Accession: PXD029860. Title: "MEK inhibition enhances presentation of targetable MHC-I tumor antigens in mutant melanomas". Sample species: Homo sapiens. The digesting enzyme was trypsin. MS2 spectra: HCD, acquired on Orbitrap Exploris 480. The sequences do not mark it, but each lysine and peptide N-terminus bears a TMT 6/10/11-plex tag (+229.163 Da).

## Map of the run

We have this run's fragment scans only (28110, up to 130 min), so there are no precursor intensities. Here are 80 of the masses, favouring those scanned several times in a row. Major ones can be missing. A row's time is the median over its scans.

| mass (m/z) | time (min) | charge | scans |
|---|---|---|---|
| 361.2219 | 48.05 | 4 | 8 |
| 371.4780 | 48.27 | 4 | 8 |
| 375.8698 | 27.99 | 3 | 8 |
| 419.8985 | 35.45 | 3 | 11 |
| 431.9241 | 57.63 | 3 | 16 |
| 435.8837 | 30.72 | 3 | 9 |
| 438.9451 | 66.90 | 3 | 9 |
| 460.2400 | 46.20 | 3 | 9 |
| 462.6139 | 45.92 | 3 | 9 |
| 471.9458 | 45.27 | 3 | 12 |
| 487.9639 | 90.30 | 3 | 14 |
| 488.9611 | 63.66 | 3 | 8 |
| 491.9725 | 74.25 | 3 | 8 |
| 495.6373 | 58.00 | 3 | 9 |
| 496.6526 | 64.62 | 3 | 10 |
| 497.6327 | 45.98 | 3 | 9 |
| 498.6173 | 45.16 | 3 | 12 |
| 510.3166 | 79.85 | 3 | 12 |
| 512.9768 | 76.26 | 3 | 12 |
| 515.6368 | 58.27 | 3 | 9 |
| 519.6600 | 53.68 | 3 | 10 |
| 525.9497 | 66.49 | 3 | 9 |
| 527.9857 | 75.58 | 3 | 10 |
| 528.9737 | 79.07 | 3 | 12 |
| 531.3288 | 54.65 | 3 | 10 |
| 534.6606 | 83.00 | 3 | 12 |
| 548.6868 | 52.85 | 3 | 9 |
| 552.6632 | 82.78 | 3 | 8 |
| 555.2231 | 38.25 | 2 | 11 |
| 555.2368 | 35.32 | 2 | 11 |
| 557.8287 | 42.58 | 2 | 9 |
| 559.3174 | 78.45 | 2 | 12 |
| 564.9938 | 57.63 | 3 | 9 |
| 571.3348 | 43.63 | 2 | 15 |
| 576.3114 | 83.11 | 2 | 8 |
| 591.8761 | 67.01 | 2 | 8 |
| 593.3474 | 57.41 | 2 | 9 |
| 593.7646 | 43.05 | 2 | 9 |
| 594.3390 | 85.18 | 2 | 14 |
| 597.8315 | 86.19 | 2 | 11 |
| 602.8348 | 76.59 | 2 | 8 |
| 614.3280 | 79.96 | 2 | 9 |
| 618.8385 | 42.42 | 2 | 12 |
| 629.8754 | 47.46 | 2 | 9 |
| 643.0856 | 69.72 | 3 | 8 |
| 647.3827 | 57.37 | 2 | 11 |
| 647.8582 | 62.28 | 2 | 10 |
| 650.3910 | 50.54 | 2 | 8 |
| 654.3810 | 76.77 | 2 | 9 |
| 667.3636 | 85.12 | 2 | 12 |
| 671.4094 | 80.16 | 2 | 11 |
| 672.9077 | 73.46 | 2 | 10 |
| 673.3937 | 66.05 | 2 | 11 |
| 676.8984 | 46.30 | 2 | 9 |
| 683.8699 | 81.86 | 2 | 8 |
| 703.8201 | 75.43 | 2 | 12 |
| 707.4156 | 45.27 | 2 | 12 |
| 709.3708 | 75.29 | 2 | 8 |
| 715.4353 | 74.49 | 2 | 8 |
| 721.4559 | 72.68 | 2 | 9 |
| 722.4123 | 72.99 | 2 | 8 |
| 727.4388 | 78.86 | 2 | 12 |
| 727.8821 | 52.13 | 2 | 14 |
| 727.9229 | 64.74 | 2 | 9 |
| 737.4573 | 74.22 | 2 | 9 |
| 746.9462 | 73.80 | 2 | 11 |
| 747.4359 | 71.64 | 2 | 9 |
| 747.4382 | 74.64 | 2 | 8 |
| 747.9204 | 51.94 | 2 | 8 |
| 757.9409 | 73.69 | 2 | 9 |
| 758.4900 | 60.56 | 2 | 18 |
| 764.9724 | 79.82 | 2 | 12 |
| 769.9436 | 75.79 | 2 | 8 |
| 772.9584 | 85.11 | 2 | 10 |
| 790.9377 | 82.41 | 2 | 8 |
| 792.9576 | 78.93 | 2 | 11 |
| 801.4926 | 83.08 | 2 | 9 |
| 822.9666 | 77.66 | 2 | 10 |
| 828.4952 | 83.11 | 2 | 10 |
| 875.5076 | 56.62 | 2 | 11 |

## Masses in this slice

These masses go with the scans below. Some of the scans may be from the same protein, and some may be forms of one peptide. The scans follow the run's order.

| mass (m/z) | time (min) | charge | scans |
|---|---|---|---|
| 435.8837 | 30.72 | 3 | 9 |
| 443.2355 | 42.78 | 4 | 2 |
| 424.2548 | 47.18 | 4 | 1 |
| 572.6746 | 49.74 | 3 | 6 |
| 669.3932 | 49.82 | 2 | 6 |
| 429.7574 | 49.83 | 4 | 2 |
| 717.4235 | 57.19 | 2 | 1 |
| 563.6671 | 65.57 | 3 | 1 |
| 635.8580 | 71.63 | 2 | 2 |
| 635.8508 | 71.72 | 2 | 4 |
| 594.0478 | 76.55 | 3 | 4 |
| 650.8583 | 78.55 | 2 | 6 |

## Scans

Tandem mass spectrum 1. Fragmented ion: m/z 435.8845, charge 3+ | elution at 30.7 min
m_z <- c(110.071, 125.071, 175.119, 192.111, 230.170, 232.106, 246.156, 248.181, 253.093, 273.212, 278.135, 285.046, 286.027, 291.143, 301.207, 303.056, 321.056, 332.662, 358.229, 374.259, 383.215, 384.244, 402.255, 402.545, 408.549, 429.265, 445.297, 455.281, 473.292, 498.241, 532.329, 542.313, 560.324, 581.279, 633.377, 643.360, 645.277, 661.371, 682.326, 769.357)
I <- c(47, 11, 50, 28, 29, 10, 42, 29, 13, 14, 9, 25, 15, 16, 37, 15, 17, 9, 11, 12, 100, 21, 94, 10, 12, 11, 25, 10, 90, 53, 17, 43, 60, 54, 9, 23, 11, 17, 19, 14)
Assignments:
* 175.12 = y1 +R
* 246.16 = y2 +A
* 383.22 = y3 +H
* 192.11 = y3(2+)
* 498.24 = y4 +D
* 645.28 = y5 +M(ox)
* 301.21 = b1 +A
* 402.26 = b2 +T
* 473.29 = b3 +A
* 560.32 = b4 +S
* 661.37 = b5 +T
* 581.28 = y5-CH4SO
* 682.33 = y6-CH4SO
* 769.36 = y7-CH4SO
* 384.24 = b2-H2O
* 455.28 = b3-H2O
* 542.31 = b4-H2O
* 643.36 = b5-H2O
* 273.21 = a1
* 374.26 = a2
* 445.30 = a3
* 532.33 = a4
* 633.38 = a5
* 253.09 = int. DH
* 110.07 = immonium H
* 230.17 = tag ion
Assignment: ATASTM(ox)DHAR, 0.99
Source protein: Myelin basic protein (MBP, P02686)

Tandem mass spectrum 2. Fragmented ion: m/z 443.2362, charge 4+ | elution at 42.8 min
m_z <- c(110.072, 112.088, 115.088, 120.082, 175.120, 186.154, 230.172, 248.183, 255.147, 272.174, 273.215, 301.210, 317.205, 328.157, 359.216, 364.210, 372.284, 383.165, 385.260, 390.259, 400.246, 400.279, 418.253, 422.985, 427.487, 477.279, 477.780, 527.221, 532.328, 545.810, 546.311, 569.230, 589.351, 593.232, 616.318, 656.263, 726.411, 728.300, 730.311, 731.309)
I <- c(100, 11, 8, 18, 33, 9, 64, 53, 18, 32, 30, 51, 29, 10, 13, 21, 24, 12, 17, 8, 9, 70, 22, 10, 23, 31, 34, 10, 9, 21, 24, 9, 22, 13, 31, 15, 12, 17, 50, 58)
Assignments:
* 175.12 = y1 +R
* 272.17 = y2 +P
* 385.26 = y3 +L
* 532.33 = y4 +F
* 589.35 = y5 +G
* 726.41 = y6 +H
* 477.28 = y8(2+) +AR
* 545.81 = y9(2+) +H
* 364.21 = y9(3+)
* 317.21 = b1 +S
* 418.25 = b2 +T
* 255.15 = y2-NH3
* 400.25 = b2-H2O
* 616.32 = b4-CH4SO
* 390.26 = a2
* 110.07 = immonium H
* 112.09 = immonium R-NH3
* 120.08 = immonium F
* 230.17 = tag ion
* 477.78 = y8(2+) M+1
* 546.31 = y9(2+) M+1
Assignment: STM(ox)DHARHGFLPR, 0.99
Source protein: Myelin basic protein (MBP, P02686)

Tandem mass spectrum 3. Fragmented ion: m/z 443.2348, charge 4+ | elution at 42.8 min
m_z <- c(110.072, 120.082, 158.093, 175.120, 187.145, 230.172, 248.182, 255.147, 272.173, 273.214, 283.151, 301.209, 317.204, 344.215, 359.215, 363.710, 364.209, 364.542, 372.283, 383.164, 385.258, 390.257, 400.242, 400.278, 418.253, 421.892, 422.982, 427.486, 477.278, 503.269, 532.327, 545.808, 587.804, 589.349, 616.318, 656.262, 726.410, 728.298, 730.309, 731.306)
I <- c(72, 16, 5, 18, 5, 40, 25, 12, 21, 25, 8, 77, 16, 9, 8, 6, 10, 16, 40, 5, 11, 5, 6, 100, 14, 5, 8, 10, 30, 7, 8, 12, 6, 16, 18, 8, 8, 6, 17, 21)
Same precursor as scan 2 and at about the same time. The peaks in common include scan 2's y2, y3, y4, y5, y6, y8(2+), y9(2+) and y9(3+).
Assignments:
* 175.12 = y1 +R
* 272.17 = y2 +P
* 385.26 = y3 +L
* 532.33 = y4 +F
* 589.35 = y5 +G
* 726.41 = y6 +H
* 363.71 = y6(2+)
* 477.28 = y8(2+) +AR
* 545.81 = y9(2+) +H
* 364.21 = y9(3+)
* 317.20 = b1 +S
* 418.25 = b2 +T
* 158.09 = y1-NH3
* 255.15 = y2-NH3
* 400.24 = b2-H2O
* 616.32 = b4-CH4SO
* 390.26 = a2
* 110.07 = immonium H
* 120.08 = immonium F
* 230.17 = tag ion
Assignment: STM(ox)DHARHGFLPR, 0.99
Source protein: Myelin basic protein (MBP, P02686)

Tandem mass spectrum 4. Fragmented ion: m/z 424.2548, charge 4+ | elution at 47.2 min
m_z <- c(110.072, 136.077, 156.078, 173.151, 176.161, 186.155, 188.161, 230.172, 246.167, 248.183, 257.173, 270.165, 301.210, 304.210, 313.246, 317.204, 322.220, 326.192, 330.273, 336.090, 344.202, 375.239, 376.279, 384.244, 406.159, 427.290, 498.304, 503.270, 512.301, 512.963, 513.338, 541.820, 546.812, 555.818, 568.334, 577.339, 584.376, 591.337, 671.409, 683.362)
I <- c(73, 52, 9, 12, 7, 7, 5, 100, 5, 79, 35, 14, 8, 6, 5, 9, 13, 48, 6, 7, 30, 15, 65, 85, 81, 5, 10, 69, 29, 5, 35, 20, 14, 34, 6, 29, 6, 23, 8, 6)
Assignments:
* 376.28 = y1 +K
* 513.34 = y2 +H
* 257.17 = y2(2+)
* 584.38 = y3 +A
* 671.41 = y4 +S
* 301.21 = b1 +A
* 503.27 = b3 +SD
* 512.30 = b5(2+) +YK
* 555.82 = b6(2+) +S
* 591.34 = b7(2+) +A
* 546.81 = b6-H2O(2+)
* 110.07 = immonium H
* 136.08 = immonium Y
* 230.17 = tag ion
Assignment: ASDYKSAHK, 0.99
Source protein: Myelin basic protein (MBP, P02686)

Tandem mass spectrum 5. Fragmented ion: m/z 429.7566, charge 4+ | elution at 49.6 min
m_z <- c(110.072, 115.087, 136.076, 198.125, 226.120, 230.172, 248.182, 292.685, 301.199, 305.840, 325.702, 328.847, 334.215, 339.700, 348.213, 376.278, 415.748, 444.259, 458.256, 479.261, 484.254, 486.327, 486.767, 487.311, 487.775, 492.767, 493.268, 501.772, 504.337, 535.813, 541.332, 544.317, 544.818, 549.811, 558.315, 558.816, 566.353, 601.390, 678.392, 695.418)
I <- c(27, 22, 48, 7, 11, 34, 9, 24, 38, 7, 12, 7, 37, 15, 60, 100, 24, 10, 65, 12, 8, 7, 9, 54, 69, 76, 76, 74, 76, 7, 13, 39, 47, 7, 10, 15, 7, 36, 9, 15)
Assignments:
* 376.28 = y1 +K
* 504.34 = y2 +Q
* 601.39 = y3 +P
* 301.20 = y3(2+)
* 695.42 = b4
* 348.21 = b4(2+)
* 458.26 = b6(2+) +YG
* 305.84 = b6(3+)
* 501.77 = b7(2+) +S
* 558.32 = b8(2+) +L
* 486.33 = y2-H2O
* 487.31 = y2-NH3
* 292.69 = y3-NH3(2+)
* 541.33 = b3-NH3
* 678.39 = b4-NH3
* 339.70 = b4-NH3(2+)
* 492.77 = b7-H2O(2+)
* 198.13 = int. PQ-CO
* 226.12 = int. PQ
* 110.07 = immonium H
* 136.08 = immonium Y
* 230.17 = tag ion
* 493.27 = b7-H2O(2+) M+1
Assignment: RTAHYGSLPQK, 0.99
Source protein: Myelin basic protein (MBP, P02686)

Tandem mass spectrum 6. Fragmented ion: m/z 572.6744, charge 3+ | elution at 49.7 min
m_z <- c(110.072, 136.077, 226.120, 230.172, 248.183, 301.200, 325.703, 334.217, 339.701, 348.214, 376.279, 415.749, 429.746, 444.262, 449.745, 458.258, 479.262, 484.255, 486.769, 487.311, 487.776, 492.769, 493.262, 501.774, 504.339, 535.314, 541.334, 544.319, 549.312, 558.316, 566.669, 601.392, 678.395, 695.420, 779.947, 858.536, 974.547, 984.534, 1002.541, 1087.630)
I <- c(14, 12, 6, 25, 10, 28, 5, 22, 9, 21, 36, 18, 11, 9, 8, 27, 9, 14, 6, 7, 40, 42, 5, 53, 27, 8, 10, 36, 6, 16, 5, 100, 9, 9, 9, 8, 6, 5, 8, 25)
The same neutral mass as scan 5, in a different charge state and at about the same time. Recurring here: scan 5's b4(2+), b6(2+), b7(2+), b8(2+), y1, y2, y3 and y3(2+).
Assignments:
* 376.28 = y1 +K
* 504.34 = y2 +Q
* 601.39 = y3 +P
* 301.20 = y3(2+)
* 858.54 = y6 +GSL
* 695.42 = b4
* 348.21 = b4(2+)
* 429.75 = b5(2+) +Y
* 458.26 = b6(2+) +G
* 1002.54 = b7 +S
* 501.77 = b7(2+)
* 558.32 = b8(2+) +L
* 487.31 = y2-NH3
* 541.33 = b3-NH3
* 678.40 = b4-NH3
* 339.70 = b4-NH3(2+)
* 449.75 = b6-NH3(2+)
* 984.53 = b7-H2O
* 492.77 = b7-H2O(2+)
* 493.26 = b7-NH3(2+)
* 549.31 = b8-H2O(2+)
* 974.55 = a7
* 566.67 = precursor-H2O(3+)
* 226.12 = int. PQ
* 110.07 = immonium H
* 136.08 = immonium Y
* 230.17 = tag ion
Assignment: RTAHYGSLPQK, 0.99
Source protein: Myelin basic protein (MBP, P02686)

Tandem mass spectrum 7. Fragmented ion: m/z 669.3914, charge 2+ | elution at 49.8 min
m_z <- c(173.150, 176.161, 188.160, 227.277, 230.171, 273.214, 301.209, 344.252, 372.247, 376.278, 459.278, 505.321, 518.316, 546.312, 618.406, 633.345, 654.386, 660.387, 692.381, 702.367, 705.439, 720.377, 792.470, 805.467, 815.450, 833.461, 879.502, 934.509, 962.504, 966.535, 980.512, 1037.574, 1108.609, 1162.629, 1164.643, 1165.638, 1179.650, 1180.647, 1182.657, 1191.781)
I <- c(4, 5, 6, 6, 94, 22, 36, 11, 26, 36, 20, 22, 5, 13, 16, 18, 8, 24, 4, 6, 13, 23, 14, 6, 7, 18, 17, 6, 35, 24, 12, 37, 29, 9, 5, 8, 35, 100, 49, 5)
Assignments: none made
Assignment: unidentified

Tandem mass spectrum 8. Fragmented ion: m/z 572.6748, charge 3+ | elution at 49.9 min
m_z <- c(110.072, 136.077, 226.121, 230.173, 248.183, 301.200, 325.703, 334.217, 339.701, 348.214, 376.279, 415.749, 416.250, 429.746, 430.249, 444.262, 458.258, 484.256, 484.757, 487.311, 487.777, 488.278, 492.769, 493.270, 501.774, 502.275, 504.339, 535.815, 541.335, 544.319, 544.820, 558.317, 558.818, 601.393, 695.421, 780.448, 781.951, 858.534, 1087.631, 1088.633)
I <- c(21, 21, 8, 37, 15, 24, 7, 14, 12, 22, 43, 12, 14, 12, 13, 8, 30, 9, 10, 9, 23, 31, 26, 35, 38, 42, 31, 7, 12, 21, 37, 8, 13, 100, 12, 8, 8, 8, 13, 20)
The same precursor as scan 6 and at about the same time. Recurring here: that scan's b6(2+), b7(2+), b8(2+), y1, y2, y3, y3(2+) and y6.
Assignments:
* 376.28 = y1 +K
* 504.34 = y2 +Q
* 601.39 = y3 +P
* 301.20 = y3(2+)
* 858.53 = y6 +GSL
* 695.42 = b4
* 348.21 = b4(2+)
* 429.75 = b5(2+) +Y
* 458.26 = b6(2+) +G
* 501.77 = b7(2+) +S
* 558.32 = b8(2+) +L
* 487.31 = y2-NH3
* 541.34 = b3-NH3
* 339.70 = b4-NH3(2+)
* 492.77 = b7-H2O(2+)
* 226.12 = int. PQ
* 110.07 = immonium H
* 136.08 = immonium Y
* 230.17 = tag ion
* 502.28 = b7(2+) M+1
Assignment: RTAHYGSLPQK, 0.99
Source protein: Myelin basic protein (MBP, P02686)

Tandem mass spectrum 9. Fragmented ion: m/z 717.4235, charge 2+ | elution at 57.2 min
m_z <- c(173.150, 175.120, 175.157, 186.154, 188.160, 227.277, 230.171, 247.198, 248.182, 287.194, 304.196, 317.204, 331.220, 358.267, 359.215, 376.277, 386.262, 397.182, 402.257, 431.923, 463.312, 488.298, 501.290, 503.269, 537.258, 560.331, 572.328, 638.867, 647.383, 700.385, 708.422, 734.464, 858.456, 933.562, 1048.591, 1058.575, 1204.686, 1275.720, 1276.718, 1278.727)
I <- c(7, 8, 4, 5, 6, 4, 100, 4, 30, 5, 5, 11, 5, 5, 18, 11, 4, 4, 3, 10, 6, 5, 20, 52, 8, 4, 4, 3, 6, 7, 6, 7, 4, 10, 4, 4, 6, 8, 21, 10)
Assignments:
* 376.28 = y1 +K
* 463.31 = y2 +S
* 734.46 = y5 +GTL
* 933.56 = y7 +AQ
* 1048.59 = y8 +D
* 287.19 = b1 +G
* 386.26 = b2 +V
* 501.29 = b3 +D
* 572.33 = b4 +A
* 700.39 = b5 +Q
* 858.46 = b7 +GT
* 1058.58 = b9 +LS
* 358.27 = a2
* 708.42 = precursor-H2O(2+)
* 230.17 = tag ion
Assignment: GVDAQGTLSK, 0.99
Source protein: Myelin basic protein (MBP, P02686)

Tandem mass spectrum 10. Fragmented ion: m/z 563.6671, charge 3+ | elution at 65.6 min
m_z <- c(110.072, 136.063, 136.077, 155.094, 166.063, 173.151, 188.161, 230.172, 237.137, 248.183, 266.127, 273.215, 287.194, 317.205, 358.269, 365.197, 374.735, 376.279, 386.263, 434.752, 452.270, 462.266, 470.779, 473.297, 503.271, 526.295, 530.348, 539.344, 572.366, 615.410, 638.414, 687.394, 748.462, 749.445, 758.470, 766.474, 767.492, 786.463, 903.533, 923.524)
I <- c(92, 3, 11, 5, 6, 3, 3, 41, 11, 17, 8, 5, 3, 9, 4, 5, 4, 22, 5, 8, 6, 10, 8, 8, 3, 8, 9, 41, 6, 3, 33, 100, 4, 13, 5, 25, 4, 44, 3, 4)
Assignments:
* 376.28 = y1 +K
* 539.34 = y2 +Y
* 638.41 = y3 +V
* 766.47 = y4 +Q
* 903.53 = y5 +H
* 452.27 = y5(2+)
* 287.19 = b1 +G
* 386.26 = b2 +V
* 473.30 = b3 +S
* 572.37 = b4 +V
* 687.39 = b5 +D
* 786.46 = b6 +V
* 923.52 = b7 +H
* 462.27 = b7(2+)
* 526.30 = b8(2+) +Q
* 748.46 = y4-H2O
* 749.45 = y4-NH3
* 358.27 = a2
* 758.47 = a6
* 237.14 = int. VH
* 266.13 = int. HQ
* 365.20 = int. VHQ
* 110.07 = immonium H
* 136.08 = immonium Y
* 230.17 = tag ion
Assignment: GVSVDVHQVYK, 0.99
Source protein: PRELI domain-containing protein 2 (PRELID2, Q8N945)

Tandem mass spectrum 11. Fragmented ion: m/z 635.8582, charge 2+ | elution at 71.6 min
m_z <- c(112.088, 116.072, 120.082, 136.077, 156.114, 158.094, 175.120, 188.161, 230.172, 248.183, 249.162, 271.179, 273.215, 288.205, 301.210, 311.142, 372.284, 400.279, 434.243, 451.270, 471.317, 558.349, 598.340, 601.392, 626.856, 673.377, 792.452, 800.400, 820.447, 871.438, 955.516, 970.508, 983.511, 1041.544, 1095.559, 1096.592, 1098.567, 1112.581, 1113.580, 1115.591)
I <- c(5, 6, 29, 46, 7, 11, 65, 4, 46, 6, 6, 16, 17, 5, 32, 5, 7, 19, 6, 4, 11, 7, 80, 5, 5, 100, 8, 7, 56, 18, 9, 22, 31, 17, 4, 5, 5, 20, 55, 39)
Assignments:
* 175.12 = y1 +R
* 288.21 = y2 +L
* 451.27 = y3 +Y
* 598.34 = y4 +F
* 800.40 = y6 +SD
* 871.44 = y7 +A
* 970.51 = y8 +V
* 301.21 = b1 +A
* 400.28 = b2 +V
* 471.32 = b3 +A
* 558.35 = b4 +S
* 673.38 = b5 +D
* 820.45 = b6 +F
* 983.51 = b7 +Y
* 1096.59 = b8 +L
* 158.09 = y1-NH3
* 271.18 = y2-NH3
* 434.24 = y3-NH3
* 273.22 = a1
* 372.28 = a2
* 792.45 = a6
* 955.52 = a7
* 626.86 = precursor-H2O(2+)
* 311.14 = int. FY
* 112.09 = immonium R-NH3
* 120.08 = immonium F
* 136.08 = immonium Y
* 230.17 = tag ion
Assignment: AVASDFYLR, 0.99
Source protein: Protein mago nashi homolog 2 (MAGOHB, Q96A72)

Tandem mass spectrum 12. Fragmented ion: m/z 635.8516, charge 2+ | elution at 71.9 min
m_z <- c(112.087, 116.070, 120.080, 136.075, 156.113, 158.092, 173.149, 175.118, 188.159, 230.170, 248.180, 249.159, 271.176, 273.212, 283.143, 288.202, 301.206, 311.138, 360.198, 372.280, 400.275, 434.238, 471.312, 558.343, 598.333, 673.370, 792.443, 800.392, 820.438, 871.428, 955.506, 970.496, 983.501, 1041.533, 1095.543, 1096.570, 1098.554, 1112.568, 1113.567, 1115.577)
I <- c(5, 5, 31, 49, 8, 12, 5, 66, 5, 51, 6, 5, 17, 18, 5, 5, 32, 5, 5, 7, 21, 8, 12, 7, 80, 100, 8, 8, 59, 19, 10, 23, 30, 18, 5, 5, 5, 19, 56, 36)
Same precursor as scan 11 and at about the same time. The peaks in common include scan 11's b6, b7, y1, y2, y4, y6, y7 and y8.
Assignments:
* 175.12 = y1 +R
* 288.20 = y2 +L
* 598.33 = y4 +FY
* 800.39 = y6 +SD
* 871.43 = y7 +A
* 970.50 = y8 +V
* 301.21 = b1 +A
* 400.28 = b2 +V
* 471.31 = b3 +A
* 558.34 = b4 +S
* 673.37 = b5 +D
* 820.44 = b6 +F
* 983.50 = b7 +Y
* 158.09 = y1-NH3
* 271.18 = y2-NH3
* 434.24 = y3-NH3
* 273.21 = a1
* 372.28 = a2
* 792.44 = a6
* 955.51 = a7
* 283.14 = int. FY-CO
* 311.14 = int. FY
* 112.09 = immonium R-NH3
* 120.08 = immonium F
* 136.08 = immonium Y
* 230.17 = tag ion
Assignment: AVASDFYLR, 0.99
Source protein: Protein mago nashi homolog 2 (MAGOHB, Q96A72)

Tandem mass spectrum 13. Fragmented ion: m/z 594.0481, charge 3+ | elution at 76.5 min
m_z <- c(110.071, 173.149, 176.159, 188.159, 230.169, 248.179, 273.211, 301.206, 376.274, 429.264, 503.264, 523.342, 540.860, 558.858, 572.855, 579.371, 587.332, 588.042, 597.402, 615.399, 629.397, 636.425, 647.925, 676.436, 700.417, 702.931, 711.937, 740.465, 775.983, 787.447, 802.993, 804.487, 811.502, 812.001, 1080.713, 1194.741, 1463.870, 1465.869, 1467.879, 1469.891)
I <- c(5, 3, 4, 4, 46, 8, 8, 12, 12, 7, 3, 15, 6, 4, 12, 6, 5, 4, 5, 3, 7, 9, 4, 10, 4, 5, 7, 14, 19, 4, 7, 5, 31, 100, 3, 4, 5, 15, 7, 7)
Assignments:
* 376.27 = y1 +K
* 523.34 = y2 +F
* 636.43 = y3 +I
* 1080.71 = y5 +SK
* 540.86 = y5(2+)
* 597.40 = y6(2+) +L
* 647.93 = y7(2+) +T
* 676.44 = y8(2+) +G
* 740.47 = y9(2+) +Q
* 301.21 = b1 +A
* 429.26 = b2 +Q
* 587.33 = b4 +GT
* 700.42 = b5 +L
* 787.45 = b6 +S
* 572.86 = b7(2+) +K
* 629.40 = b8(2+) +I
* 702.93 = b9(2+) +F
* 273.21 = a1
* 588.04 = precursor-H2O(3+)
* 230.17 = tag ion
Assignment: AQGTLSKIFK, 0.99
Source protein: Myelin basic protein (MBP, P02686)

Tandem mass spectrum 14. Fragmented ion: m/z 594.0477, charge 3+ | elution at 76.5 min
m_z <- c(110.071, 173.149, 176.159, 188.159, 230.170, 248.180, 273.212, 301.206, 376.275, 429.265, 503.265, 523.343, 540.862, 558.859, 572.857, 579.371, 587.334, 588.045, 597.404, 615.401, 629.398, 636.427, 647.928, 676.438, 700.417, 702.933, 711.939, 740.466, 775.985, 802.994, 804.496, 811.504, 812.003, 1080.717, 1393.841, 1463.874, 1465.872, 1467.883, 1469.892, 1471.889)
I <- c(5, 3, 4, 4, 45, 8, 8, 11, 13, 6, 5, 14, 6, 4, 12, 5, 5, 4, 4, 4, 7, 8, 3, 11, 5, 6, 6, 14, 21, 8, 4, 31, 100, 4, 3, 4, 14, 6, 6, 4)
Same precursor as scan 13 and at about the same time. Shared peaks include that scan's y2, y3, y5, y5(2+), y6(2+), y7(2+), y8(2+) and y9(2+).
Assignments:
* 376.28 = y1 +K
* 523.34 = y2 +F
* 636.43 = y3 +I
* 1080.72 = y5 +SK
* 540.86 = y5(2+)
* 597.40 = y6(2+) +L
* 647.93 = y7(2+) +T
* 676.44 = y8(2+) +G
* 740.47 = y9(2+) +Q
* 301.21 = b1 +A
* 429.27 = b2 +Q
* 587.33 = b4 +GT
* 700.42 = b5 +L
* 572.86 = b7(2+) +SK
* 629.40 = b8(2+) +I
* 702.93 = b9(2+) +F
* 273.21 = a1
* 588.05 = precursor-H2O(3+)
* 230.17 = tag ion
Assignment: AQGTLSKIFK, 0.99
Source protein: Myelin basic protein (MBP, P02686)

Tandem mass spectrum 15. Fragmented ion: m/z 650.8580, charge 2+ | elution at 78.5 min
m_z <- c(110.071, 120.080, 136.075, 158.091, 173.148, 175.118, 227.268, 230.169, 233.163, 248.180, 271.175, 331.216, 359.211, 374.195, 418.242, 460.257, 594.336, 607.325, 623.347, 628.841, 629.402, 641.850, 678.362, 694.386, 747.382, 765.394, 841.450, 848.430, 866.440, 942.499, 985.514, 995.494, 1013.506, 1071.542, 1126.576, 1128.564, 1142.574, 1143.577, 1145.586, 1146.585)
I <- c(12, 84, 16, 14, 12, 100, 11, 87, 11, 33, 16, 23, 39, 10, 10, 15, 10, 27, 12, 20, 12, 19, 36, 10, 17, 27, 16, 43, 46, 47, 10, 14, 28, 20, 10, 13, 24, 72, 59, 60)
Assignments:
* 175.12 = y1 +R
* 623.35 = y5
* 694.39 = y6 +A
* 841.45 = y7 +F
* 942.50 = y8 +T
* 359.21 = b1 +E
* 460.26 = b2 +T
* 607.33 = b3 +F
* 678.36 = b4 +A
* 765.39 = b5 +S
* 866.44 = b6 +T
* 1013.51 = b7 +F
* 158.09 = y1-NH3
* 271.18 = y2-NH3
* 418.24 = y3-NH3
* 747.38 = b5-H2O
* 848.43 = b6-H2O
* 995.49 = b7-H2O
* 331.22 = a1
* 985.51 = a7
* 641.85 = precursor-H2O(2+)
* 120.08 = immonium F
* 230.17 = tag ion
Assignment: ETFASTFLR, 0.99
Source protein: PRELI domain-containing protein 2 (PRELID2, Q8N945)

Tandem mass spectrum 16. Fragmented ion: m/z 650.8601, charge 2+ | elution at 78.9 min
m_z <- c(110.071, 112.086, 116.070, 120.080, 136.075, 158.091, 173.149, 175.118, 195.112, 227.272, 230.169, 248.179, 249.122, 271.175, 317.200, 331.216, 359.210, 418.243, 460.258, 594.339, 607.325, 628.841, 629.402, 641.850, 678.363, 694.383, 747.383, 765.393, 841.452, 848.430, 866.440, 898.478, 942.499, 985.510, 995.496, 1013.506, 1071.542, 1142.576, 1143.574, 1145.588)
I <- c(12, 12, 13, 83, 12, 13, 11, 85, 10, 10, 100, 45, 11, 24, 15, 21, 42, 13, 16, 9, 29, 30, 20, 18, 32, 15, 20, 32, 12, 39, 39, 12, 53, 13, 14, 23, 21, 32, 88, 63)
Same precursor as scan 15 and at about the same time. Shared peaks include scan 15's b4, b5, b6, b7, y1, y6, y7 and y8.
Assignments:
* 175.12 = y1 +R
* 694.38 = y6
* 841.45 = y7 +F
* 942.50 = y8 +T
* 359.21 = b1 +E
* 460.26 = b2 +T
* 607.33 = b3 +F
* 678.36 = b4 +A
* 765.39 = b5 +S
* 866.44 = b6 +T
* 1013.51 = b7 +F
* 158.09 = y1-NH3
* 271.18 = y2-NH3
* 418.24 = y3-NH3
* 747.38 = b5-H2O
* 848.43 = b6-H2O
* 995.50 = b7-H2O
* 331.22 = a1
* 985.51 = a7
* 641.85 = precursor-H2O(2+)
* 249.12 = int. TF
* 112.09 = immonium R-NH3
* 120.08 = immonium F
* 230.17 = tag ion
Assignment: ETFASTFLR, 0.99
Source protein: PRELI domain-containing protein 2 (PRELID2, Q8N945)

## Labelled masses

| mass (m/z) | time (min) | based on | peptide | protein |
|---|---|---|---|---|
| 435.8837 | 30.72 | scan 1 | ATASTM(ox)DHAR | MBP |
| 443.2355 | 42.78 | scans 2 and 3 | STM(ox)DHARHGFLPR | MBP |
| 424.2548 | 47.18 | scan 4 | ASDYKSAHK | MBP |
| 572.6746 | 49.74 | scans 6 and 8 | RTAHYGSLPQK | MBP |
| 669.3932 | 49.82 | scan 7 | not assigned | - |
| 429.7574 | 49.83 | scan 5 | RTAHYGSLPQK | MBP |
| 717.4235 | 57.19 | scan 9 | GVDAQGTLSK | MBP |
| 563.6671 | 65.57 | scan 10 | GVSVDVHQVYK | PRELID2 |
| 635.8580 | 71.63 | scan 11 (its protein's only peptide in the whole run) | AVASDFYLR | MAGOHB (rests on one peptide) |
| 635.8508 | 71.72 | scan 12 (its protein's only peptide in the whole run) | AVASDFYLR | MAGOHB (rests on one peptide) |
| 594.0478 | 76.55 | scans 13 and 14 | AQGTLSKIFK | MBP |
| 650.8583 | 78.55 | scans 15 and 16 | ETFASTFLR | PRELID2 |

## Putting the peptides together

- Scans 1, 2, 3, 4, 5, 6, 8, 9, 13 and 14: 6 peptides of Myelin basic protein (MBP, P02686). These scans cover residues 150-165, 199-209, 265-273 and 277-289 of its 304 residues.
- Scans 10, 15 and 16: 2 peptides of PRELI domain-containing protein 2 (PRELID2, Q8N945). These scans cover residues 2-12 and 157-165 of its 189 residues.